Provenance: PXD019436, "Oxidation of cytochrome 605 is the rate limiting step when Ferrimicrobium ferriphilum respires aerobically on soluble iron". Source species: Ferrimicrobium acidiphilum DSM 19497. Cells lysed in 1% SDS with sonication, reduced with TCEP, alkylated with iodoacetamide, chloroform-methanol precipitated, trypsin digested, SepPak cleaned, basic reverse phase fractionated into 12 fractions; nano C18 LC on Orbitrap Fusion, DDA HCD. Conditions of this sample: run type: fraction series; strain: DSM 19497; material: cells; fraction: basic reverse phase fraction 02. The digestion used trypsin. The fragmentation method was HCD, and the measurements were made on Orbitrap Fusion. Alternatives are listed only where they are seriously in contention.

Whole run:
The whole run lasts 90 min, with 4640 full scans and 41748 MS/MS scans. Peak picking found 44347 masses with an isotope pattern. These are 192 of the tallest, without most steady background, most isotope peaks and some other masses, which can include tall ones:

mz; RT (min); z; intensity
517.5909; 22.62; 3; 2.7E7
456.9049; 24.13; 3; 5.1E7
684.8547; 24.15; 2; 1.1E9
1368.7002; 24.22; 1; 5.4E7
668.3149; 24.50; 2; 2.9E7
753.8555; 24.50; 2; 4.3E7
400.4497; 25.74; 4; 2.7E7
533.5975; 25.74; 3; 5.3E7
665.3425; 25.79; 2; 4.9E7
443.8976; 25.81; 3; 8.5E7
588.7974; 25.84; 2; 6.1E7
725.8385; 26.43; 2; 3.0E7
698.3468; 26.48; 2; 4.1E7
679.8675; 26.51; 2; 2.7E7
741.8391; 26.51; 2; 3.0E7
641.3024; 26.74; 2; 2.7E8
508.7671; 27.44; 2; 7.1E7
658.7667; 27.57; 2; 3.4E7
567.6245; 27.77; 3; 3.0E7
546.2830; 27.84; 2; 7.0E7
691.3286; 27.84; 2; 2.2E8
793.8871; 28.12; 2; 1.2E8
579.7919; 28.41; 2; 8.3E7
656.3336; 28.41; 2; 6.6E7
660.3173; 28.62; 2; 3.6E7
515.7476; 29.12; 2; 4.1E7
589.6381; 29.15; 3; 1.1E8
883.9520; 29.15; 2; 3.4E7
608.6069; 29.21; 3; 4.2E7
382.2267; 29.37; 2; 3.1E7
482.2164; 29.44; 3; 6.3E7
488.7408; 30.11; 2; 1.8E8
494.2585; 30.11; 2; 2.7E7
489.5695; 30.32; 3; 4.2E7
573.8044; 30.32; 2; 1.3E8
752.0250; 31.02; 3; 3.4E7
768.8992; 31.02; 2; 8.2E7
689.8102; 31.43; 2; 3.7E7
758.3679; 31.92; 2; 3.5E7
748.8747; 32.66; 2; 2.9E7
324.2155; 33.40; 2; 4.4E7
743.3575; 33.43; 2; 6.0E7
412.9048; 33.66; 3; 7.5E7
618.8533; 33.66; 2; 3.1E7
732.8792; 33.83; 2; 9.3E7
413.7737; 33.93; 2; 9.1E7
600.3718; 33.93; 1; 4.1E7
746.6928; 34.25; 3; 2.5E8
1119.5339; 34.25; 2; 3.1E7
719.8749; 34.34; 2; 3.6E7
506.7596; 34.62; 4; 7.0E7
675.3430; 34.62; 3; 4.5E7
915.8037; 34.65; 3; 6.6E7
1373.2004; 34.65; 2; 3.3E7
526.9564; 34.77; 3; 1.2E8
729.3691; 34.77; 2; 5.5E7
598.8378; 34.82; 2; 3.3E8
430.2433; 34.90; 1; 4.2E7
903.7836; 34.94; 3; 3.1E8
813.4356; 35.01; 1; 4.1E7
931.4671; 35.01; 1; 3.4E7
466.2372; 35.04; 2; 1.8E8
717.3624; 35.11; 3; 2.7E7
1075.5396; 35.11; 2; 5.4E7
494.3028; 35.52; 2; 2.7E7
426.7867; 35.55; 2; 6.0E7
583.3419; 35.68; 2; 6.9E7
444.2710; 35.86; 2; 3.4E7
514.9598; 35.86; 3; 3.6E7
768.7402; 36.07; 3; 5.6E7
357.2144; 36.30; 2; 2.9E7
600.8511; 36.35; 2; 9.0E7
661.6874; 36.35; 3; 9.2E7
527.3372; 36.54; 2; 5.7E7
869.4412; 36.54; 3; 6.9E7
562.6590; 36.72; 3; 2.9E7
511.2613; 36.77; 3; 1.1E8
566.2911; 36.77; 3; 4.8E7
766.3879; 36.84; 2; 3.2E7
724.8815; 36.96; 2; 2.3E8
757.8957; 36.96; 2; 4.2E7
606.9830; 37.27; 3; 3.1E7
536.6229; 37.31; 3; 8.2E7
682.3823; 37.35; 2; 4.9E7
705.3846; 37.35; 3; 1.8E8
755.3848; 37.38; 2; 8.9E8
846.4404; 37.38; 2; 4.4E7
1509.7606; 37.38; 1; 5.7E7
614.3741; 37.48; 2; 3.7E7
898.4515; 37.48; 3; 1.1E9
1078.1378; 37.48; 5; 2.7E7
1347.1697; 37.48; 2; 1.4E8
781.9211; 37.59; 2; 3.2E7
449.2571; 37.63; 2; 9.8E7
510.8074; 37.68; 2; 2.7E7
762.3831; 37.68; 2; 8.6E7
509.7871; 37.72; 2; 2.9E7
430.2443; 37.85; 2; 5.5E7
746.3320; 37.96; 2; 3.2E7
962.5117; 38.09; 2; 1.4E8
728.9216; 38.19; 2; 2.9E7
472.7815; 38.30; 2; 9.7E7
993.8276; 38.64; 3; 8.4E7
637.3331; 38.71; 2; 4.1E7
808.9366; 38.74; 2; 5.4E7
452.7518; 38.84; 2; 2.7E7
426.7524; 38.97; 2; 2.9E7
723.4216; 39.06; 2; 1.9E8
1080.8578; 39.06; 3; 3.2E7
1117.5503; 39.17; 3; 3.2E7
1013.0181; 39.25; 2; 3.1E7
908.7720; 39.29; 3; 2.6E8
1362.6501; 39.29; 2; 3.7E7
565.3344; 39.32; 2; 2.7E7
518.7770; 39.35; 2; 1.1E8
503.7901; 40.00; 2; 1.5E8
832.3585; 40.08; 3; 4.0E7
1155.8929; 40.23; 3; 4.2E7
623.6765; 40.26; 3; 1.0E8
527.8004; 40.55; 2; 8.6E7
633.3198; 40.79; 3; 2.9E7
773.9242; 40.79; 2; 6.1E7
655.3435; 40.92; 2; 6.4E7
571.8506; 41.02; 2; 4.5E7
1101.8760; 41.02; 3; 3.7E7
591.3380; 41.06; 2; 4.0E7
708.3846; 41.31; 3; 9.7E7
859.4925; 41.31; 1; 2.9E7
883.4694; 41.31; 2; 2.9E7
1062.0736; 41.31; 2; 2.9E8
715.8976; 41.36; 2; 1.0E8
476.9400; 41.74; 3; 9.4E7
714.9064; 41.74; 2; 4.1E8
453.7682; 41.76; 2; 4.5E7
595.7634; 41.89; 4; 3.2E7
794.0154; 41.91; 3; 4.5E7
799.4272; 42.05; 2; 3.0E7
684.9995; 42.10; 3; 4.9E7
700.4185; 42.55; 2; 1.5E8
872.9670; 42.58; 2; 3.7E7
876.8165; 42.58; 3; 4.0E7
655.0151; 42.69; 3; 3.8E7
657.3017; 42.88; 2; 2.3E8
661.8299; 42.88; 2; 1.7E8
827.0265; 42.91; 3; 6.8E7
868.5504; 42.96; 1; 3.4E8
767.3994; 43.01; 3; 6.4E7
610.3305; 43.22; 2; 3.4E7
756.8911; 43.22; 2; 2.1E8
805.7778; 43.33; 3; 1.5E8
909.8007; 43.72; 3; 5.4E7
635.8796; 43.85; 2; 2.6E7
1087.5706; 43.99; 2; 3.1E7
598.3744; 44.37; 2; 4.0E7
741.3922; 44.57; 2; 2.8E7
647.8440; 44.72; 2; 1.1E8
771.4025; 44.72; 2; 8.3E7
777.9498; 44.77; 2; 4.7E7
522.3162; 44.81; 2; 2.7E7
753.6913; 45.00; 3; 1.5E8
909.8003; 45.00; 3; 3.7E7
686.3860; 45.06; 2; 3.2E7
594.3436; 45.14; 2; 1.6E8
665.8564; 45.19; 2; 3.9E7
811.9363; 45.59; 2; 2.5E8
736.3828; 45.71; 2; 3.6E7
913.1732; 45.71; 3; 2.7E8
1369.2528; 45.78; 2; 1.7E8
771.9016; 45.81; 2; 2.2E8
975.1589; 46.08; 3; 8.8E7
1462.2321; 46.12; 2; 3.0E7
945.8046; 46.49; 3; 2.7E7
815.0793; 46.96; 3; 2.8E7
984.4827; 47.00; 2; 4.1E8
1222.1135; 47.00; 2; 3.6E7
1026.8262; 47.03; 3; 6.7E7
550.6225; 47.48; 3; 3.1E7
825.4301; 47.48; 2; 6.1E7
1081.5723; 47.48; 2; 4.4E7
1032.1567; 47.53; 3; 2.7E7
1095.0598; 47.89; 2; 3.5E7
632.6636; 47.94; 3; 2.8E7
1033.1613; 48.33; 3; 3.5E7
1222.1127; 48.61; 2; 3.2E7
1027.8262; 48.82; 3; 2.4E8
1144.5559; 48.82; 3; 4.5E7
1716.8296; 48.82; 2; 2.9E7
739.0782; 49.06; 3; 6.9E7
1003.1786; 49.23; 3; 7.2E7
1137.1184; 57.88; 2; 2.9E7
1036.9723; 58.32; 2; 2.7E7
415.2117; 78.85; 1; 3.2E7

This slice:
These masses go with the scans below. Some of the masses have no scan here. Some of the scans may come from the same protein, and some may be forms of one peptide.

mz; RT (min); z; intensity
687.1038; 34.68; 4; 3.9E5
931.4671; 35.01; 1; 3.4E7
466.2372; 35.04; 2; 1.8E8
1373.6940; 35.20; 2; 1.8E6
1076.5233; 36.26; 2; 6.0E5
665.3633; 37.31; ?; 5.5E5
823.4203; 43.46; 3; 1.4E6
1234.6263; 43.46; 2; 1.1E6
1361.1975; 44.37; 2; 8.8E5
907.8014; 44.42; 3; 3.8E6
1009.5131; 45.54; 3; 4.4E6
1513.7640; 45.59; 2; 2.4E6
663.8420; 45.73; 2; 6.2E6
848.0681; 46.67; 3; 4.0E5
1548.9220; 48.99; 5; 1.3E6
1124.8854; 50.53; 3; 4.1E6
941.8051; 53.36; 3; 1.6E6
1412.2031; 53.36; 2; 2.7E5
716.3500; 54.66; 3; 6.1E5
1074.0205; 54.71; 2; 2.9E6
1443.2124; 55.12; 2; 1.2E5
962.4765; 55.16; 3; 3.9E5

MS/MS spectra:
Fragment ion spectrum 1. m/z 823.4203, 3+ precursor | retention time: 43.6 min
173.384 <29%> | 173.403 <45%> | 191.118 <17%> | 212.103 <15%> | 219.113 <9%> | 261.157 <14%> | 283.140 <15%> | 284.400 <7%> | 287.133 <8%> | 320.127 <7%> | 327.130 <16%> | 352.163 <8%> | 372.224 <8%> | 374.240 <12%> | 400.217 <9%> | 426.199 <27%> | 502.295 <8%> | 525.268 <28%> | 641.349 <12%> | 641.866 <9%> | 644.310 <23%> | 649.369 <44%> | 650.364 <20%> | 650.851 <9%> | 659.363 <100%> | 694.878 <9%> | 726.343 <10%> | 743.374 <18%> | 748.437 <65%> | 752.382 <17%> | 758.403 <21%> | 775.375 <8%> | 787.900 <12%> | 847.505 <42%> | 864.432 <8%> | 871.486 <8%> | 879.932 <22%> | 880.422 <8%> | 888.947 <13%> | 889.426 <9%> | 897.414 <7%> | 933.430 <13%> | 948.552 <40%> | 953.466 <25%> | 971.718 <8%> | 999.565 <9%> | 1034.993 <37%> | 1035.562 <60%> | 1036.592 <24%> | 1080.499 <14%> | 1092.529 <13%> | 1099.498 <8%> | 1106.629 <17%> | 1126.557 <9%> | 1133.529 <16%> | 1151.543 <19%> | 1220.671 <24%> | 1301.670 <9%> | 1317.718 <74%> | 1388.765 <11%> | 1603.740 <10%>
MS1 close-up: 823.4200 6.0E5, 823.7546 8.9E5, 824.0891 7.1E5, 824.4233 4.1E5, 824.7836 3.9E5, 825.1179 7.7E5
Fragment assignments:
ion	m/z
y(2) +NK	261.16
y(3) +L	374.24
y(4) +Q	502.30
y(5) +F	649.37
y(6) +V	748.44
y(7) +V	847.51
y(8) +T	948.55
y(10) +AS	1106.63
y(11) +N	1220.67
y(12) +P	1317.72
y(12)²⁺	659.36
y(13) +A	1388.77
y(13)²⁺	694.88
b(2) +AF	219.11
b(6)	644.31
b(7) +V	743.37
b(10) +SYS	1080.50
b(11) +A	1151.54
y(12)-H2O²⁺	650.36
y(12)-NH3²⁺	650.85
b(7)-NH3	726.34
b(11)-H2O	1133.53
b(16)-H2O	1603.74
a(2)	191.12
int. PN	212.10
int. APN	283.14
int. PDN	327.13
int. NVVS	400.22
int. PDNV	426.20
int. PDNVV	525.27
Putative peptide: AFPDNVVSYSAPNASTVVFQLNK (confidence 0.99)

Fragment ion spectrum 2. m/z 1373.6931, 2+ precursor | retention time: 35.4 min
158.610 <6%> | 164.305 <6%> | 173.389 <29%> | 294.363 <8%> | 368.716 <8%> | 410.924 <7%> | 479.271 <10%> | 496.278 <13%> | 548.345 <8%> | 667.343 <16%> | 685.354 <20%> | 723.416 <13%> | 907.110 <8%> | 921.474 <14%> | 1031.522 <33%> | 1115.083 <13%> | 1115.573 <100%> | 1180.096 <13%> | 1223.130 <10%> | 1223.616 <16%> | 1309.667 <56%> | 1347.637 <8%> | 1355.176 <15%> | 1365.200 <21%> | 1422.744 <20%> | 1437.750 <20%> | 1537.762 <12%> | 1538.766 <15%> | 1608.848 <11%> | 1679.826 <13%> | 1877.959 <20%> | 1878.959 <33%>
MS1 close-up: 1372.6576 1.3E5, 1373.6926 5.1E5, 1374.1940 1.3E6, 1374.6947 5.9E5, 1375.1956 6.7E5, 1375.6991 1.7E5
Fragment assignments:
ion	m/z
y(4)	496.28
y(7) +GAV	723.42
y(13)	1309.67
y(14) +L	1422.74
y(15) +N[+0.9840]	1537.76
y(17) +AA	1679.83
y(19) +PT	1877.96
y(21)²⁺ +PS	1031.52
y(23)²⁺ +PA	1115.57
y(25)²⁺ +SQ	1223.13
b(7)	685.35
b(15)	1437.75
b(7)-H2O	667.34
p-NH3²⁺	1365.20
y(15) 13C	1538.77
y(19) 13C	1878.96
Putative peptide: TSLSQPAPSPTAAN[+0.9840]LPDTTTAGAVSVYK (confidence 0.90)

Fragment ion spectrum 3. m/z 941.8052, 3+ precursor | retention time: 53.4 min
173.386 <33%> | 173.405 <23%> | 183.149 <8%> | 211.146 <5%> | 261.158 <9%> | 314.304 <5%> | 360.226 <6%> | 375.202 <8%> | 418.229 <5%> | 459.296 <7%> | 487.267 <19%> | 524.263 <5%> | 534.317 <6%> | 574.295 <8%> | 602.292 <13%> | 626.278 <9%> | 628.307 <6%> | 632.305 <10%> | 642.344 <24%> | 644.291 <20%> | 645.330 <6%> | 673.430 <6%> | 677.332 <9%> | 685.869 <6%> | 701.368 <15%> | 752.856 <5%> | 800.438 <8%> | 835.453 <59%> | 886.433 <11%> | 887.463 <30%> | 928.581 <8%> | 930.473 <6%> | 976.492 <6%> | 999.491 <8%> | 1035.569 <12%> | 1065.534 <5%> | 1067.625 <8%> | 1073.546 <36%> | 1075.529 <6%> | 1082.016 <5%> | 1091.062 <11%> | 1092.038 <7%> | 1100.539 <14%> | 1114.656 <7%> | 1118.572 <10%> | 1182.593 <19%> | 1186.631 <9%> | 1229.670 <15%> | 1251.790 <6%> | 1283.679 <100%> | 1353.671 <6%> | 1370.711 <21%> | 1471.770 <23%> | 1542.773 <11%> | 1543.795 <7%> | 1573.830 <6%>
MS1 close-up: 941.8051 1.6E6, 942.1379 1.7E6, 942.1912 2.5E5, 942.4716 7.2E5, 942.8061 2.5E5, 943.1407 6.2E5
Fragment assignments:
ion	m/z
y(4)	487.27
y(5) +D	602.29
y(6) +V	701.37
y(7) +V	800.44
y(8) +S	887.46
y(9) +W	1073.55
y(10) +I	1186.63
y(11) +P	1283.68
y(11)²⁺	642.34
y(12) +S	1370.71
y(12)²⁺	685.87
y(13) +T	1471.77
y(14) +A	1542.77
b(2) +FL	261.16
b(3) +N	375.20
b(5) +AQ	574.30
b(6) +A	645.33
b(9) +GDL	930.47
y(12)-NH3	1353.67
y(12)-NH3²⁺	677.33
b(6)-NH3	628.31
b(10)-H2O	999.49
b(11)-H2O	1100.54
int. PI-CO	183.15
int. PI	211.15
Putative peptide: FLNAQAGDLSTYATSPIWSVVDGPWK (confidence 0.99)
Likely interfering peptide: VMQSGKPLLIIAEDVDGEALATLVVNK (3+, m/z 941.86): y(3) 360.23, y(4) 459.30, y(6) 673.43, y(9) 928.58, b(10) 1067.63, y(12) 1229.67

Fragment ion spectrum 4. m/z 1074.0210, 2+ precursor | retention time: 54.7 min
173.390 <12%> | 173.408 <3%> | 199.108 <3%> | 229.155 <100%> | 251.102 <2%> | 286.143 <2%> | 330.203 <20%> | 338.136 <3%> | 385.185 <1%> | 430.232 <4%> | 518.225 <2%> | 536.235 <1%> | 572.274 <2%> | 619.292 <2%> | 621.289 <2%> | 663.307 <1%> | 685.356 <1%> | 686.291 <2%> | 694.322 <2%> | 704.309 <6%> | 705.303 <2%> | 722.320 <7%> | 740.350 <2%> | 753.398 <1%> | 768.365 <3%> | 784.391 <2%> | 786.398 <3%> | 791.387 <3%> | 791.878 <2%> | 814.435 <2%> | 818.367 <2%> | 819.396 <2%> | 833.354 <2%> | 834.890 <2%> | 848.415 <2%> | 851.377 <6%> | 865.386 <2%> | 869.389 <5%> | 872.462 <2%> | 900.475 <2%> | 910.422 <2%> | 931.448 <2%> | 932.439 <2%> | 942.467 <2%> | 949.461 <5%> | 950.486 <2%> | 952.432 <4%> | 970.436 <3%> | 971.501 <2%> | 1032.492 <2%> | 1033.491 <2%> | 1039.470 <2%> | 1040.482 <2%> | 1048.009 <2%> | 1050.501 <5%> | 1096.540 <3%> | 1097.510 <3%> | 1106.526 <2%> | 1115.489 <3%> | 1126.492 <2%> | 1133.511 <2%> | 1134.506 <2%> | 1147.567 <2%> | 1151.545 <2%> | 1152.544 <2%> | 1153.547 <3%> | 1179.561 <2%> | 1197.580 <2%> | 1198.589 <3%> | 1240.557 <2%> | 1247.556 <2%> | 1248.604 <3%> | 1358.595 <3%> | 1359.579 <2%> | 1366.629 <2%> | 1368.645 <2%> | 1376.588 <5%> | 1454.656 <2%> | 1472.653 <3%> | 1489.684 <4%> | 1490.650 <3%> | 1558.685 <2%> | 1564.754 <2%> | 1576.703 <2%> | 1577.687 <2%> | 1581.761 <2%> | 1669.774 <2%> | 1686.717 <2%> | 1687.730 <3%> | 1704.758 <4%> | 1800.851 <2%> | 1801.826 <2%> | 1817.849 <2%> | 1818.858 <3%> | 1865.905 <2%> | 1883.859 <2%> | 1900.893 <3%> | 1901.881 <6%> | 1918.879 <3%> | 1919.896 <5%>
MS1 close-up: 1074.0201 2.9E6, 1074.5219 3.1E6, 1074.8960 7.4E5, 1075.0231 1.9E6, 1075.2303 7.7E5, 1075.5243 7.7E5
Fragment assignments:
ion	m/z
y(2) +PL	229.16
y(3) +T	330.20
b(2) +SY	251.10
b(3) +S	338.14
b(5) +PT	536.24
b(6) +W	722.32
b(7) +F	869.39
b(8) +T	970.44
b(9) +Y	1133.51
b(10) +N	1247.56
b(11) +E	1376.59
b(12) +L	1489.68
b(13) +S	1576.70
b(14) +Q	1704.76
b(15) +I	1817.85
b(16) +T	1918.88
b(5)-H2O	518.23
b(6)-H2O	704.31
b(7)-H2O	851.38
b(8)-H2O	952.43
b(9)-H2O	1115.49
b(11)-H2O	1358.60
b(11)-NH3	1359.58
b(12)-NH3	1472.65
b(13)-H2O	1558.69
b(14)-NH3	1687.73
b(15)-NH3	1800.85
b(16)-H2O	1900.89
b(16)-NH3	1901.88
a(6)	694.32
int. PT	199.11
int. SPT	286.14
int. SQIT	430.23
b(9) 13C	1134.51
b(15) 13C	1818.86
b(16) 13C	1919.90
Putative peptide: SYSPTWFTYNELSQITPL (confidence 0.99)

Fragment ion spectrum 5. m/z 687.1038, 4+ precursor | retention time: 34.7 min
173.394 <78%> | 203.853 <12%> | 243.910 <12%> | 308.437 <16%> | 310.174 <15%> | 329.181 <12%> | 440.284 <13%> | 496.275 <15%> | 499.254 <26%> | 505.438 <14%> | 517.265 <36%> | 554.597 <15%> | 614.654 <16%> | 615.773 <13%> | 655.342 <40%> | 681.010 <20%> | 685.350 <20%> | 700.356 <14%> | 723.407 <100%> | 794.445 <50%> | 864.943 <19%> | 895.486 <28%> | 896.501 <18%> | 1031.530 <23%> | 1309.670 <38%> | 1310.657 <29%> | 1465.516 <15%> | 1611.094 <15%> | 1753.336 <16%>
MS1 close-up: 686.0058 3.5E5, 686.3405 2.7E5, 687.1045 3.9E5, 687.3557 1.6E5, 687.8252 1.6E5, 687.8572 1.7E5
Compared with scan 2, the neutral mass is about 0.99 Da lighter. The peaks in common include that scan's b(7), y(4), y(7) and y(13).
Fragment assignments:
ion	m/z
y(2) +YK	310.17
y(4) +SV	496.28
y(7) +GAV	723.41
y(8) +A	794.45
y(9) +T	895.49
y(13)	1309.67
y(13)²⁺	655.34
b(5)	517.27
b(7) +PA	685.35
b(5)-H2O	499.25
int. LSQ	329.18
Putative peptide: TSLSQPAPSPTAANLPDTTTAGAVSVYK (confidence 0.90)

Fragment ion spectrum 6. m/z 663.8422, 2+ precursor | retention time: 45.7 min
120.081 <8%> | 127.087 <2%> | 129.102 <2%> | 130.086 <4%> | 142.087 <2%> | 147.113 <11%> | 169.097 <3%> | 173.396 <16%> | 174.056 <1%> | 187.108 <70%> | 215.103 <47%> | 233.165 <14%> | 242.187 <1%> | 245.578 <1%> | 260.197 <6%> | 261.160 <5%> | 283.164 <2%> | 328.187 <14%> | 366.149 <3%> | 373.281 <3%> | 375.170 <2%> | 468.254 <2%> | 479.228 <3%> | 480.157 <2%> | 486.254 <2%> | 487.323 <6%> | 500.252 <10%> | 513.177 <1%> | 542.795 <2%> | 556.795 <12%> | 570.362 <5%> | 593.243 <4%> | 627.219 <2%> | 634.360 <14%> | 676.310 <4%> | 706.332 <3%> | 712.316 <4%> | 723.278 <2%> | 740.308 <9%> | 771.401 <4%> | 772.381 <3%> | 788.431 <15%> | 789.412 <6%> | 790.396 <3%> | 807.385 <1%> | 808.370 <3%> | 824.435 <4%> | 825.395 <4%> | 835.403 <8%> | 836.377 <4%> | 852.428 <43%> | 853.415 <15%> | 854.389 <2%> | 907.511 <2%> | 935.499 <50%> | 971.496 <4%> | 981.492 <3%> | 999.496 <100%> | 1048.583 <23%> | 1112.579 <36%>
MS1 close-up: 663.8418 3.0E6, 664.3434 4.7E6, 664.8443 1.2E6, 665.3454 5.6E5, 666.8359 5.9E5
Fragment assignments:
ion	m/z
y(1) +K	147.11
y(2) +L	260.20
y(3) +L	373.28
y(4) +N	487.32
y(5) +M[+15.9949]	634.36
y(6) +W[+31.9898]	852.43
y(7) +F	999.50
y(7)²⁺	500.25
y(8) +I	1112.58
y(8)²⁺	556.80
b(2) +DV	215.10
b(3) +I	328.19
y(1)-H2O	129.10
y(1)-NH3	130.09
y(2)-H2O	242.19
y(5)-CH4SO	570.36
y(6)-CH4SO	788.43
y(6)-NH3	835.40
y(7)-CH4SO	935.50
y(7)-CH4SO²⁺	468.25
y(8)-CH4SO	1048.58
a(2)	187.11
int. IF-CO	233.17
int. IF	261.16
int. M[+15.9949]NL	375.17
int. IFW[+31.9898]	479.23
int. W[+31.9898]M[+15.9949]N	480.16
int. FW[+31.9898]M[+15.9949]	513.18
int. W[+31.9898]M[+15.9949]NL	593.24
int. FW[+31.9898]M[+15.9949]N	627.22
imm(F)	120.08
Putative peptide: DVIFW[+31.9898]M[+15.9949]NLLK (confidence 0.90)

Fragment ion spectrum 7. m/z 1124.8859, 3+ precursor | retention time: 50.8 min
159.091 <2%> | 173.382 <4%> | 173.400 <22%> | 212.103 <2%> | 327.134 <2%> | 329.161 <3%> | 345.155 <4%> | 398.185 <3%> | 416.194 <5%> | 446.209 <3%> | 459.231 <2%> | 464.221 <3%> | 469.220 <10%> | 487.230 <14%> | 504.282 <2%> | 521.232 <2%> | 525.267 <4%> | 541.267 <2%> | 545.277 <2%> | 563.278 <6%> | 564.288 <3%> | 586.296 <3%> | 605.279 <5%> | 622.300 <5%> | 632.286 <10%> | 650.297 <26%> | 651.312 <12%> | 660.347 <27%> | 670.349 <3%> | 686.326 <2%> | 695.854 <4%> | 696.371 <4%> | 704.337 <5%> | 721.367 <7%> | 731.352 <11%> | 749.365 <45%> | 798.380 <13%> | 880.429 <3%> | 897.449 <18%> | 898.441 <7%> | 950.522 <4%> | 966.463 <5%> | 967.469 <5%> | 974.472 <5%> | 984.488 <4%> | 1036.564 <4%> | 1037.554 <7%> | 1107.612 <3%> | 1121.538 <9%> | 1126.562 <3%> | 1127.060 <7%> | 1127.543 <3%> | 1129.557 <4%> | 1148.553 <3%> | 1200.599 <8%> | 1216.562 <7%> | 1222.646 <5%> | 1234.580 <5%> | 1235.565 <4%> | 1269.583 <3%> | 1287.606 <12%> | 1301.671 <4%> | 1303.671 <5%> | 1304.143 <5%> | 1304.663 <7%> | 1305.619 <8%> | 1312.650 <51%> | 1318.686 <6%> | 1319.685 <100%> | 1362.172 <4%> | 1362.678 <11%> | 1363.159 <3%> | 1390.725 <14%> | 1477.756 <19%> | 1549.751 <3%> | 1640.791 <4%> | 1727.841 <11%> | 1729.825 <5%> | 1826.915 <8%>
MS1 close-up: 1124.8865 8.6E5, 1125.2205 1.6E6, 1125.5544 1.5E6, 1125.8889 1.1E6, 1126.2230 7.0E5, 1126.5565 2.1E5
Fragment assignments:
ion	m/z
y(8)	950.52
y(9) +S	1037.55
y(11) +NA	1222.65
y(12) +P	1319.69
y(12)²⁺	660.35
y(13) +A	1390.73
y(14) +S	1477.76
y(16) +SY	1727.84
y(17) +V	1826.92
y(21)²⁺	1126.56
y(25)²⁺	1312.65
y(26)²⁺ +V	1362.17
b(3) +SAW	345.16
b(4) +A	416.19
b(5) +A	487.23
b(6) +Y	650.30
b(7) +V	749.37
b(10) +PGA	974.47
b(11) +F	1121.54
y(12)-H2O	1301.67
y(25)-NH3²⁺	1304.14
b(4)-H2O	398.19
b(5)-H2O	469.22
b(6)-H2O	632.29
b(7)-H2O	731.35
b(12)-H2O	1200.60
a(6)	622.30
a(7)	721.37
int. PN	212.10
int. AWA	329.16
int. PDNVV	525.27
imm(W)	159.09
y(21)²⁺ 13C	1127.06
y(26)²⁺ 13C	1362.68
Putative peptide: SAWAAYVPGAFPDNVVSYSAPNASTVVFQ[+0.9840]LN[+0.9840]K (confidence 0.70); alternatively SAWAAYVPGAFPDNVVSYSAPN[+0.9840]ASTVVFQLN[+0.9840]K (confidence 0.15); alternatively SAWAAYVPGAFPDNVVSYSAPN[+0.9840]ASTVVFQ[+0.9840]LNK (confidence 0.10)
The site of the modification is ambiguous.

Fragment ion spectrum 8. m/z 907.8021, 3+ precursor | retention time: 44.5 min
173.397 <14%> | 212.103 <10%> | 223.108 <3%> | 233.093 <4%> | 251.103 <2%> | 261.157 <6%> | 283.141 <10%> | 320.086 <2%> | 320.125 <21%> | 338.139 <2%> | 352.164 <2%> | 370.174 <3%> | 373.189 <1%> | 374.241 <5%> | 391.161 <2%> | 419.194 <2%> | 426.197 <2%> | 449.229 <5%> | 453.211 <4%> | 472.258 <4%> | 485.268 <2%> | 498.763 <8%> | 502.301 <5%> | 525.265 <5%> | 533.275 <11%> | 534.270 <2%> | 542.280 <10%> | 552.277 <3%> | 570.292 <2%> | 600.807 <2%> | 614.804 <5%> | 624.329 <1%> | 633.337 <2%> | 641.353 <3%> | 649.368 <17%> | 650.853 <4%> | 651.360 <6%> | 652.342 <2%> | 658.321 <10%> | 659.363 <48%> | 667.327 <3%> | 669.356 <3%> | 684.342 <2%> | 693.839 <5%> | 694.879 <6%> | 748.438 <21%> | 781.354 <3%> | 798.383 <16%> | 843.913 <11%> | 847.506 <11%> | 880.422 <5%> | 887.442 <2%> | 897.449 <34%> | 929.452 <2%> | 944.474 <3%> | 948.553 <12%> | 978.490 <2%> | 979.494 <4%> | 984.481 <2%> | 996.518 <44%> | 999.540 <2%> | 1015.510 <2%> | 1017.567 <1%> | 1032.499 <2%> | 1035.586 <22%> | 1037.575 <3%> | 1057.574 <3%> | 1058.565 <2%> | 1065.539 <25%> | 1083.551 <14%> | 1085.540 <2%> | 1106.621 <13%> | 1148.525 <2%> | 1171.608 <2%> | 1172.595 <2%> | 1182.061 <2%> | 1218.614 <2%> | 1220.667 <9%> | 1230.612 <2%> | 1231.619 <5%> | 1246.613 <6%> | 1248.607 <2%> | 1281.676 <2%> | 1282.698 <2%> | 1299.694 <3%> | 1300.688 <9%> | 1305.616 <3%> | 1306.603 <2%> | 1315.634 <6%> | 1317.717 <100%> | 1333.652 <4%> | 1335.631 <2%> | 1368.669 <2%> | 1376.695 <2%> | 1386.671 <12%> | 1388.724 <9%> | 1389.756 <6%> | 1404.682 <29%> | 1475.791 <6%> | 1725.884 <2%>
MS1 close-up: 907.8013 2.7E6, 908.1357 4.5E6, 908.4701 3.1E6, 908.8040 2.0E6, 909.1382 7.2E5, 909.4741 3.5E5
Against scan 1, the neutral mass is about 253.15 Da heavier. Shared peaks include scan 1's y(6), y(7), y(8), y(10), y(11), y(12), y(12)²⁺ and y(13)²⁺. Shifted by that mass: that scan's b(2) to 472.26 (b(5) here), b(6) to 897.45 (b(9) here), b(7) to 996.52 (b(10) here), b(10) to 1333.65 (b(13) here), b(11) to 1404.68 (b(14) here).
Fragment assignments:
ion	m/z
y(2) +NK	261.16
y(3) +L	374.24
y(4) +Q	502.30
y(5) +F	649.37
y(6) +V	748.44
y(7) +V	847.51
y(8) +T	948.55
y(9) +S	1035.59
y(10) +A	1106.62
y(11) +N	1220.67
y(12) +P	1317.72
y(12)²⁺	659.36
y(13)²⁺ +A	694.88
y(14) +S	1475.79
y(16) +SY	1725.88
b(5)	472.26
b(7) +PD	684.34
b(8) +N	798.38
b(9) +V	897.45
b(10) +V	996.52
b(11) +S	1083.55
b(12) +Y	1246.61
b(13) +S	1333.65
b(14) +A	1404.68
y(4)-NH3	485.27
y(9)-H2O	1017.57
y(12)-NH3	1300.69
y(12)-NH3²⁺	650.85
b(8)-NH3	781.35
b(9)-NH3	880.42
b(10)-NH3	979.49
b(11)-H2O	1065.54
b(13)-H2O	1315.63
b(14)-H2O	1386.67
a(12)	1218.61
a(14)	1376.70
int. PN	212.10
int. SY-CO	223.11
int. SY-H2O	233.09
int. SY	251.10
int. APN	283.14
int. SAPN	370.17
int. PGAF	373.19
int. YSAP	419.19
int. PDNV	426.20
int. PDNVV	525.27
int. PNASTV	570.29
y(12)-NH3²⁺ 13C	651.36
Putative peptide: VPGAFPDNVVSYSAPNASTVVFQLNK (confidence 0.75); alternatively PVGAFPDNVVSYSAPNASTVVFQLNK (confidence 0.20)
Two adjacent residues could be the other way round.

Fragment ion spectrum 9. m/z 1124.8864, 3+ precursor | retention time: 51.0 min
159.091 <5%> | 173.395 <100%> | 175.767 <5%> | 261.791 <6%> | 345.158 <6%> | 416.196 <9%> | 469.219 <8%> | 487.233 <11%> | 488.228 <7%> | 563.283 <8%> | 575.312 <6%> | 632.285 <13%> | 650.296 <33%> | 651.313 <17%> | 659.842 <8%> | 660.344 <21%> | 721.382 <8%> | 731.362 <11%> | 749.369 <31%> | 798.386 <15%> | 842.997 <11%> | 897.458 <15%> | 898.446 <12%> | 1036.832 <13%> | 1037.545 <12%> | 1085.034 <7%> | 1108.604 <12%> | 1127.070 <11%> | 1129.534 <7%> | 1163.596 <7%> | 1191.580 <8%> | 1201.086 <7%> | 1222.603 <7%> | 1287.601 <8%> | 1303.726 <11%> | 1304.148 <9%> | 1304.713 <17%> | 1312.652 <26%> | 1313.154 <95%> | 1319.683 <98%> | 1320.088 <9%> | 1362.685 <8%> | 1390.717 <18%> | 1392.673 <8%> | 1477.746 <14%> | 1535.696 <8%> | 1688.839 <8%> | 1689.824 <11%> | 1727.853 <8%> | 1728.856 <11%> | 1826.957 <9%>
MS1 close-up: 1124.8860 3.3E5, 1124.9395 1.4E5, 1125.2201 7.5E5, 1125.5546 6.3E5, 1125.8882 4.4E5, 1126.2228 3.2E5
Fragment assignments:
ion	m/z
y(9)	1037.55
y(10) +A	1108.60
y(12) +PN	1319.68
y(12)²⁺	660.34
y(13) +A	1390.72
y(14) +S	1477.75
y(16) +SY	1727.85
y(25)²⁺	1312.65
b(3) +SAW	345.16
b(4) +A	416.20
b(5) +A	487.23
b(6) +Y	650.30
b(7) +V	749.37
y(22)-NH3²⁺	1191.58
y(25)-NH3²⁺	1304.15
b(5)-H2O	469.22
b(6)-H2O	632.29
b(7)-H2O	731.36
imm(W)	159.09
y(16) 13C	1728.86
Putative peptide: SAWAAYVPGAFPDNVVSYSAPNASTVVFQ[+0.9840]LN[+0.9840]K (confidence 0.80)

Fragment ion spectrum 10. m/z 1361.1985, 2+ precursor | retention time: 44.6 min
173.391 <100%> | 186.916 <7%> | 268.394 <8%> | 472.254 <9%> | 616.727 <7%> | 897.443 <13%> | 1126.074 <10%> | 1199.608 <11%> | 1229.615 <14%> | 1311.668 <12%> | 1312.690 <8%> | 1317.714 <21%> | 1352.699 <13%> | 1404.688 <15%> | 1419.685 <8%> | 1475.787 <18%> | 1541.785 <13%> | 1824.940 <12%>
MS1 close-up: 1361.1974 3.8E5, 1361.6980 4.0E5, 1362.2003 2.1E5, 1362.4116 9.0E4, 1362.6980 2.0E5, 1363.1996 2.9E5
Relative to scan 1, the neutral mass is about 253.14 Da heavier. Recurring here: that scan's y(12). Moved by the same mass: that scan's b(2) to 472.25 (b(5) here), b(6) to 897.44 (b(9) here), b(11) to 1404.69 (b(14) here).
Fragment assignments:
ion	m/z
y(12)	1317.71
y(14) +SA	1475.79
y(17) +VSY	1824.94
y(25)²⁺	1311.67
b(5)	472.25
b(9)	897.44
b(14)	1404.69
p-NH3²⁺	1352.70
Putative peptide: VPGAFPDNVVSYSAPNASTVVFQLNK (confidence 0.60)

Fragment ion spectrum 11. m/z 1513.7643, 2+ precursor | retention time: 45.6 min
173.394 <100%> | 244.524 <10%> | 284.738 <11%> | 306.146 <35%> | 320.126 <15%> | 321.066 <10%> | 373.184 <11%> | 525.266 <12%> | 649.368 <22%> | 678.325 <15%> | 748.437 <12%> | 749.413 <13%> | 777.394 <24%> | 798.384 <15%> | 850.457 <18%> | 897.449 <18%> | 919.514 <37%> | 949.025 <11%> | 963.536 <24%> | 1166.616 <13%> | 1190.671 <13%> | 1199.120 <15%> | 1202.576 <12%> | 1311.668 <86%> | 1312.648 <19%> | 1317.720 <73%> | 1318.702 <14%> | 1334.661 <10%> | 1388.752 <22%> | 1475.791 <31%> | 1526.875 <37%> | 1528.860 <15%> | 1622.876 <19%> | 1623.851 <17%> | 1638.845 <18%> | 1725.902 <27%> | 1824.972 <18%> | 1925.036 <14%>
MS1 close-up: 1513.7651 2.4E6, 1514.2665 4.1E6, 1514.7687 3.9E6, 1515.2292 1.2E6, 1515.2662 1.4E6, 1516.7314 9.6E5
Against scan 1, this peptide measures about 558.27 Da heavier. Shared peaks include that scan's y(5), y(6), y(12) and y(13). Moved by the same mass: scan 1's b(2) to 777.39 (b(8) here), b(6) to 1202.58 (b(12) here).
Fragment assignments:
ion	m/z
y(5)	649.37
y(6) +V	748.44
y(12)	1317.72
y(13) +A	1388.75
y(14) +S	1475.79
y(15) +Y	1638.85
y(16) +S	1725.90
y(17) +V	1824.97
y(22)²⁺	1199.12
y(25)²⁺ +PGA	1311.67
b(3) +AAY	306.15
b(8)	777.39
b(12)	1202.58
int. PDNVV	525.27
Putative peptide: AAYVPGAFPDNVVSYSAPNASTVVFQLNK (confidence 0.90)

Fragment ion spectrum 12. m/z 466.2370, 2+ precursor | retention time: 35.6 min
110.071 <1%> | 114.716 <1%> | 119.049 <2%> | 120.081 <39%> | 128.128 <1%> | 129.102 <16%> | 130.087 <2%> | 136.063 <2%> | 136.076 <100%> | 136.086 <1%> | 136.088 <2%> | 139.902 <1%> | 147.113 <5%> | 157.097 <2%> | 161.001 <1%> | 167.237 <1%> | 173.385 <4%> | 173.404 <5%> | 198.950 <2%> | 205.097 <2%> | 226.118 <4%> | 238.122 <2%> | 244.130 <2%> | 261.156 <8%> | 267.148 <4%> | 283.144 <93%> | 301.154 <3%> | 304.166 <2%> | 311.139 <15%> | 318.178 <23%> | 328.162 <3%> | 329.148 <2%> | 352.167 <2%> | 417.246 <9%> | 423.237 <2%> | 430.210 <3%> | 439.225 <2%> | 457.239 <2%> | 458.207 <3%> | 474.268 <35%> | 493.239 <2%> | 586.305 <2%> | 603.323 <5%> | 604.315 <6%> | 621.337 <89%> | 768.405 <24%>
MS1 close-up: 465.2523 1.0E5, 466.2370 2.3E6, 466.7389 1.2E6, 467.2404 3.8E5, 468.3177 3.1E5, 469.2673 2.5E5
Fragment assignments:
ion	m/z
y(1) +K	147.11
y(2) +N	261.16
y(3) +G	318.18
y(4) +V	417.25
y(5) +G	474.27
y(6) +F	621.34
y(7) +F	768.41
b(2) +YF	311.14
b(3) +F	458.21
y(1)-H2O	129.10
y(1)-NH3	130.09
y(2)-NH3	244.13
y(3)-NH3	301.15
y(6)-NH3	604.32
a(2)	283.14
a(3)	430.21
int. GV	157.10
int. FG	205.10
int. FGV	304.17
int. GVGN	328.16
int. FFG	352.17
imm(F)	120.08
imm(Y)	136.08
Putative peptide: YFFGVGNK (confidence 0.99)

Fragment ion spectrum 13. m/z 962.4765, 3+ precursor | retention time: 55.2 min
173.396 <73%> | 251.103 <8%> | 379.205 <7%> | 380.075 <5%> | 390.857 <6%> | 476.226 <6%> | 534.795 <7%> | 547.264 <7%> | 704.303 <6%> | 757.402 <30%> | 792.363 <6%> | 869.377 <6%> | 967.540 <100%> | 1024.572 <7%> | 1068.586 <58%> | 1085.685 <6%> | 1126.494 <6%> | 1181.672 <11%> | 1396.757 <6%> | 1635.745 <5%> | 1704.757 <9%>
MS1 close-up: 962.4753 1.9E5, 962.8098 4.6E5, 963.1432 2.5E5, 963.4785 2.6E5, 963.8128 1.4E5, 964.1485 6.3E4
Compared with scan 4, this peptide measures about 738.38 Da heavier. The peaks in common include scan 4's b(2), b(7) and b(14). Shifted by that mass: scan 4's y(2) to 967.54 (y(8) here), y(3) to 1068.59 (y(9) here).
Fragment assignments:
ion	m/z
y(3) +WDR	476.23
y(4) +A	547.26
y(6) +PI	757.40
y(6)²⁺	379.21
y(8) +PL	967.54
y(9) +T	1068.59
y(9)²⁺	534.80
y(10) +I	1181.67
y(12) +SQ	1396.76
b(2) +SY	251.10
b(7)	869.38
b(14)	1704.76
b(6)-H2O	704.30
Putative peptide: SYSPTWFTYNELSQITPLPIAWDR (confidence 0.90)

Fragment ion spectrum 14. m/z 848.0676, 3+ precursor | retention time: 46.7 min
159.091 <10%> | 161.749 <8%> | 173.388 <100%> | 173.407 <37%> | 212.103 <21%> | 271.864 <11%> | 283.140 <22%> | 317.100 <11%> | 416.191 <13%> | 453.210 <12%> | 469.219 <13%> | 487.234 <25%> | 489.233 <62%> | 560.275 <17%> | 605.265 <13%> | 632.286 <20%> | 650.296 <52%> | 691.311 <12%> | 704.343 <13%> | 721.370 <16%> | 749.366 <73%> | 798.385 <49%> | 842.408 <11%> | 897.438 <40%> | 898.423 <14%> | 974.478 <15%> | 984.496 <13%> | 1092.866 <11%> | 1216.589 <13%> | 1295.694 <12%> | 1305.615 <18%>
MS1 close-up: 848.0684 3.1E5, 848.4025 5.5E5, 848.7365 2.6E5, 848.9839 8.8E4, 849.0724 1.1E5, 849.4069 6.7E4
Fragment assignments:
ion	m/z
y(5)	489.23
y(6) +A	560.28
b(4)	416.19
b(5) +A	487.23
b(6) +Y	650.30
b(7) +V	749.37
b(10) +PGA	974.48
b(5)-H2O	469.22
b(6)-H2O	632.29
a(7)	721.37
int. PN	212.10
int. APN	283.14
imm(W)	159.09
Putative peptide: SAWAAYVPGAFPDNVVSYSAPNAST (confidence 0.90)

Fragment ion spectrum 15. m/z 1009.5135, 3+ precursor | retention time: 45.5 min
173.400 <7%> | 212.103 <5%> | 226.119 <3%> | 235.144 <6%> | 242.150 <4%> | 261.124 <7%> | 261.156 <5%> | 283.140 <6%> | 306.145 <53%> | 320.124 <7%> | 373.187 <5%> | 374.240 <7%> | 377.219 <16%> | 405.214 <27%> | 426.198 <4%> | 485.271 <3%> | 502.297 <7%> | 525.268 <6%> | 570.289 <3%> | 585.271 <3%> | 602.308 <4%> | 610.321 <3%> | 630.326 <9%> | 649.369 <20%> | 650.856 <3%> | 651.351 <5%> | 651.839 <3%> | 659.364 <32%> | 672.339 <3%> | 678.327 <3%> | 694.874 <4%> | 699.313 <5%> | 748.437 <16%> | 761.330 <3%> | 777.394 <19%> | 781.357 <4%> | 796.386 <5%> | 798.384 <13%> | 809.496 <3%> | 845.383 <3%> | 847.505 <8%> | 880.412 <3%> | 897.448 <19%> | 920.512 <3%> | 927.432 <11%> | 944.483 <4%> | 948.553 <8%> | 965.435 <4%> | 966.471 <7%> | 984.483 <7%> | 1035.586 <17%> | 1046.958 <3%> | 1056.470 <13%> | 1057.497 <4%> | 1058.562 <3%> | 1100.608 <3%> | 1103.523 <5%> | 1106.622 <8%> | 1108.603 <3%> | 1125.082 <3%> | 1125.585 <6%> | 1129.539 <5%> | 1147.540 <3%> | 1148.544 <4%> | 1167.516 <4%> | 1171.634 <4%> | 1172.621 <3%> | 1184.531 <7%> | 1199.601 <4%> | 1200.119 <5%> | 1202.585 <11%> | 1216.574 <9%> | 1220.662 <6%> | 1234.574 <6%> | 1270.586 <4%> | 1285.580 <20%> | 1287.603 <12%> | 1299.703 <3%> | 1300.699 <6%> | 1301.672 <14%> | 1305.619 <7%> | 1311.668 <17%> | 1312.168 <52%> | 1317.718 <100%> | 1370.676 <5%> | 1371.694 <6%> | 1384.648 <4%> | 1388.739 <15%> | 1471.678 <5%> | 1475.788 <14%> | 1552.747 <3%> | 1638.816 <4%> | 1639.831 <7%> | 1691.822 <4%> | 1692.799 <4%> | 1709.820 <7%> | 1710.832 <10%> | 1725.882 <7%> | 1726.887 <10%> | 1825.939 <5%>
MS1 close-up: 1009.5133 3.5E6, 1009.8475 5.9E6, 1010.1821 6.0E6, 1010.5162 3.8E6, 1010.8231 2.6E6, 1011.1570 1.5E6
Same neutral mass as scan 11, at another charge and at about the same time. The peaks in common include scan 11's b(8), b(12), y(5), y(6), y(12), y(14), y(16) and y(25)²⁺.
Fragment assignments:
ion	m/z
y(2) +NK	261.16
y(3) +L	374.24
y(4) +Q	502.30
y(5) +F	649.37
y(6) +V	748.44
y(7) +V	847.51
y(8) +T	948.55
y(9) +S	1035.59
y(10) +A	1106.62
y(11) +N	1220.66
y(12) +P	1317.72
y(12)²⁺	659.36
y(14) +SA	1475.79
y(16) +SY	1725.88
y(21)²⁺	1125.59
y(25)²⁺	1311.67
b(3) +AAY	306.15
b(4) +V	405.21
b(7) +PGA	630.33
b(8) +F	777.39
b(11) +PDN	1103.52
b(12) +V	1202.59
b(17)	1709.82
y(4)-NH3	485.27
y(12)-H2O	1299.70
y(12)-NH3	1300.70
b(14)-H2O	1370.68
b(17)-H2O	1691.82
b(17)-NH3	1692.80
a(4)	377.22
int. PN	212.10
int. PGA	226.12
int. QL	242.15
int. APN	283.14
int. PGAF	373.19
int. PDNV	426.20
int. PDNVV	525.27
int. PNASTV	570.29
int. PGAFPD	585.27
b(17) 13C	1710.83
y(16) 13C	1726.89
Putative peptide: AAYVPGAFPDNVVSYSAPNASTVVFQLNK (confidence 0.99)

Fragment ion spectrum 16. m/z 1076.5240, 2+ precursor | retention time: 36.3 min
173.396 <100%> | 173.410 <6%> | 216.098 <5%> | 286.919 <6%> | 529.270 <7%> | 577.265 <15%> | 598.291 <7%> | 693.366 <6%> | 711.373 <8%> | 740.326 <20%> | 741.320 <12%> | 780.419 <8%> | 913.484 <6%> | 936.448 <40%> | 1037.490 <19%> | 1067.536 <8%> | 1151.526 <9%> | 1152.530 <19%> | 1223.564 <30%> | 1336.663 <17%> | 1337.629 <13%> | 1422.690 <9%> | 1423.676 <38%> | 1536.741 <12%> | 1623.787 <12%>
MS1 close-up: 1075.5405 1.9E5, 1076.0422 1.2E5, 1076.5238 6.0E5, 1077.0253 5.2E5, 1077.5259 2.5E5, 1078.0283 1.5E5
Fragment assignments:
ion	m/z
y(5)	577.27
y(6) +Y	740.33
y(8) +PV	936.45
y(9) +T	1037.49
y(10) +N[+0.9840]	1152.53
y(11) +A	1223.56
y(12) +L	1336.66
y(13) +S	1423.68
y(14) +L	1536.74
y(15) +S	1623.79
b(5)	529.27
b(6)-H2O	598.29
b(7)-H2O	711.37
p-H2O²⁺	1067.54
int. NT	216.10
Putative peptide: AELNTSLSLAN[+0.9840]TPVYSNNN[+0.9840]K (confidence 0.45); alternatively AELNTSLSLAN[+0.9840]TPVYSN[+0.9840]NNK (confidence 0.30); alternatively AELNTSLSLAN[+0.9840]TPVYSNN[+0.9840]NK (confidence 0.25)
The site of the modification is ambiguous.

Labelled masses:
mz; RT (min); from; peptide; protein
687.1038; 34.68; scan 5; TSLSQPAPSPTAANLPDTTTAGAVSVYK; oppA
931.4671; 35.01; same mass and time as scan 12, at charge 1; YFFGVGNK; oppA
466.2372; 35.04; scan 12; YFFGVGNK; oppA
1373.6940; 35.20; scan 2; TSLSQPAPSPTAAN[+0.9840]LPDTTTAGAVSVYK; oppA
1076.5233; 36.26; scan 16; AELNTSLSLAN[+0.9840]TPVYSNNN[+0.9840]K (site uncertain); oppA
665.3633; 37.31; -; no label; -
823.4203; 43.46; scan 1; AFPDNVVSYSAPNASTVVFQLNK; oppA
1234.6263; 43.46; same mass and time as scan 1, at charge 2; AFPDNVVSYSAPNASTVVFQLNK; oppA
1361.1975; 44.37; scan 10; VPGAFPDNVVSYSAPNASTVVFQLNK (uncertain); oppA, if the peptide is right
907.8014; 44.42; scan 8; VPGAFPDNVVSYSAPNASTVVFQLNK (uncertain); oppA, if the peptide is right
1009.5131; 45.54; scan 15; AAYVPGAFPDNVVSYSAPNASTVVFQLNK; oppA
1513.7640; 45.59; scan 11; AAYVPGAFPDNVVSYSAPNASTVVFQLNK; oppA
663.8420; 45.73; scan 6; DVIFW[+31.9898]M[+15.9949]NLLK; oppA
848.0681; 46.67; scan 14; SAWAAYVPGAFPDNVVSYSAPNAST; oppA
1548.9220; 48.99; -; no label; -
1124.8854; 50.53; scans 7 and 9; SAWAAYVPGAFPDNVVSYSAPNASTVVFQ[+0.9840]LN[+0.9840]K (uncertain); oppA, if the peptide is right
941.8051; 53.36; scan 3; FLNAQAGDLSTYATSPIWSVVDGPWK; oppA
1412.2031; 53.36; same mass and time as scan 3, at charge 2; FLNAQAGDLSTYATSPIWSVVDGPWK; oppA
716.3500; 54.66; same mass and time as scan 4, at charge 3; SYSPTWFTYNELSQITPL; oppA
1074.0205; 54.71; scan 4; SYSPTWFTYNELSQITPL; oppA
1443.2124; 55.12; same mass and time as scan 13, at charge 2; SYSPTWFTYNELSQITPLPIAWDR; oppA
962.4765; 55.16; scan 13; SYSPTWFTYNELSQITPLPIAWDR; oppA

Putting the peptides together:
- Scans 1, 2, 3, 4, 5, 6, 7, 11, 12, 13, 14, 15 and 16: 11 peptides of Periplasmic oligopeptide-binding protein (oppA, A0A0D8FXN5). These scans cover residues 98-125, 146-155 and 159-268 of its 626 residues. Scans 8, 9 and 10 may belong here too.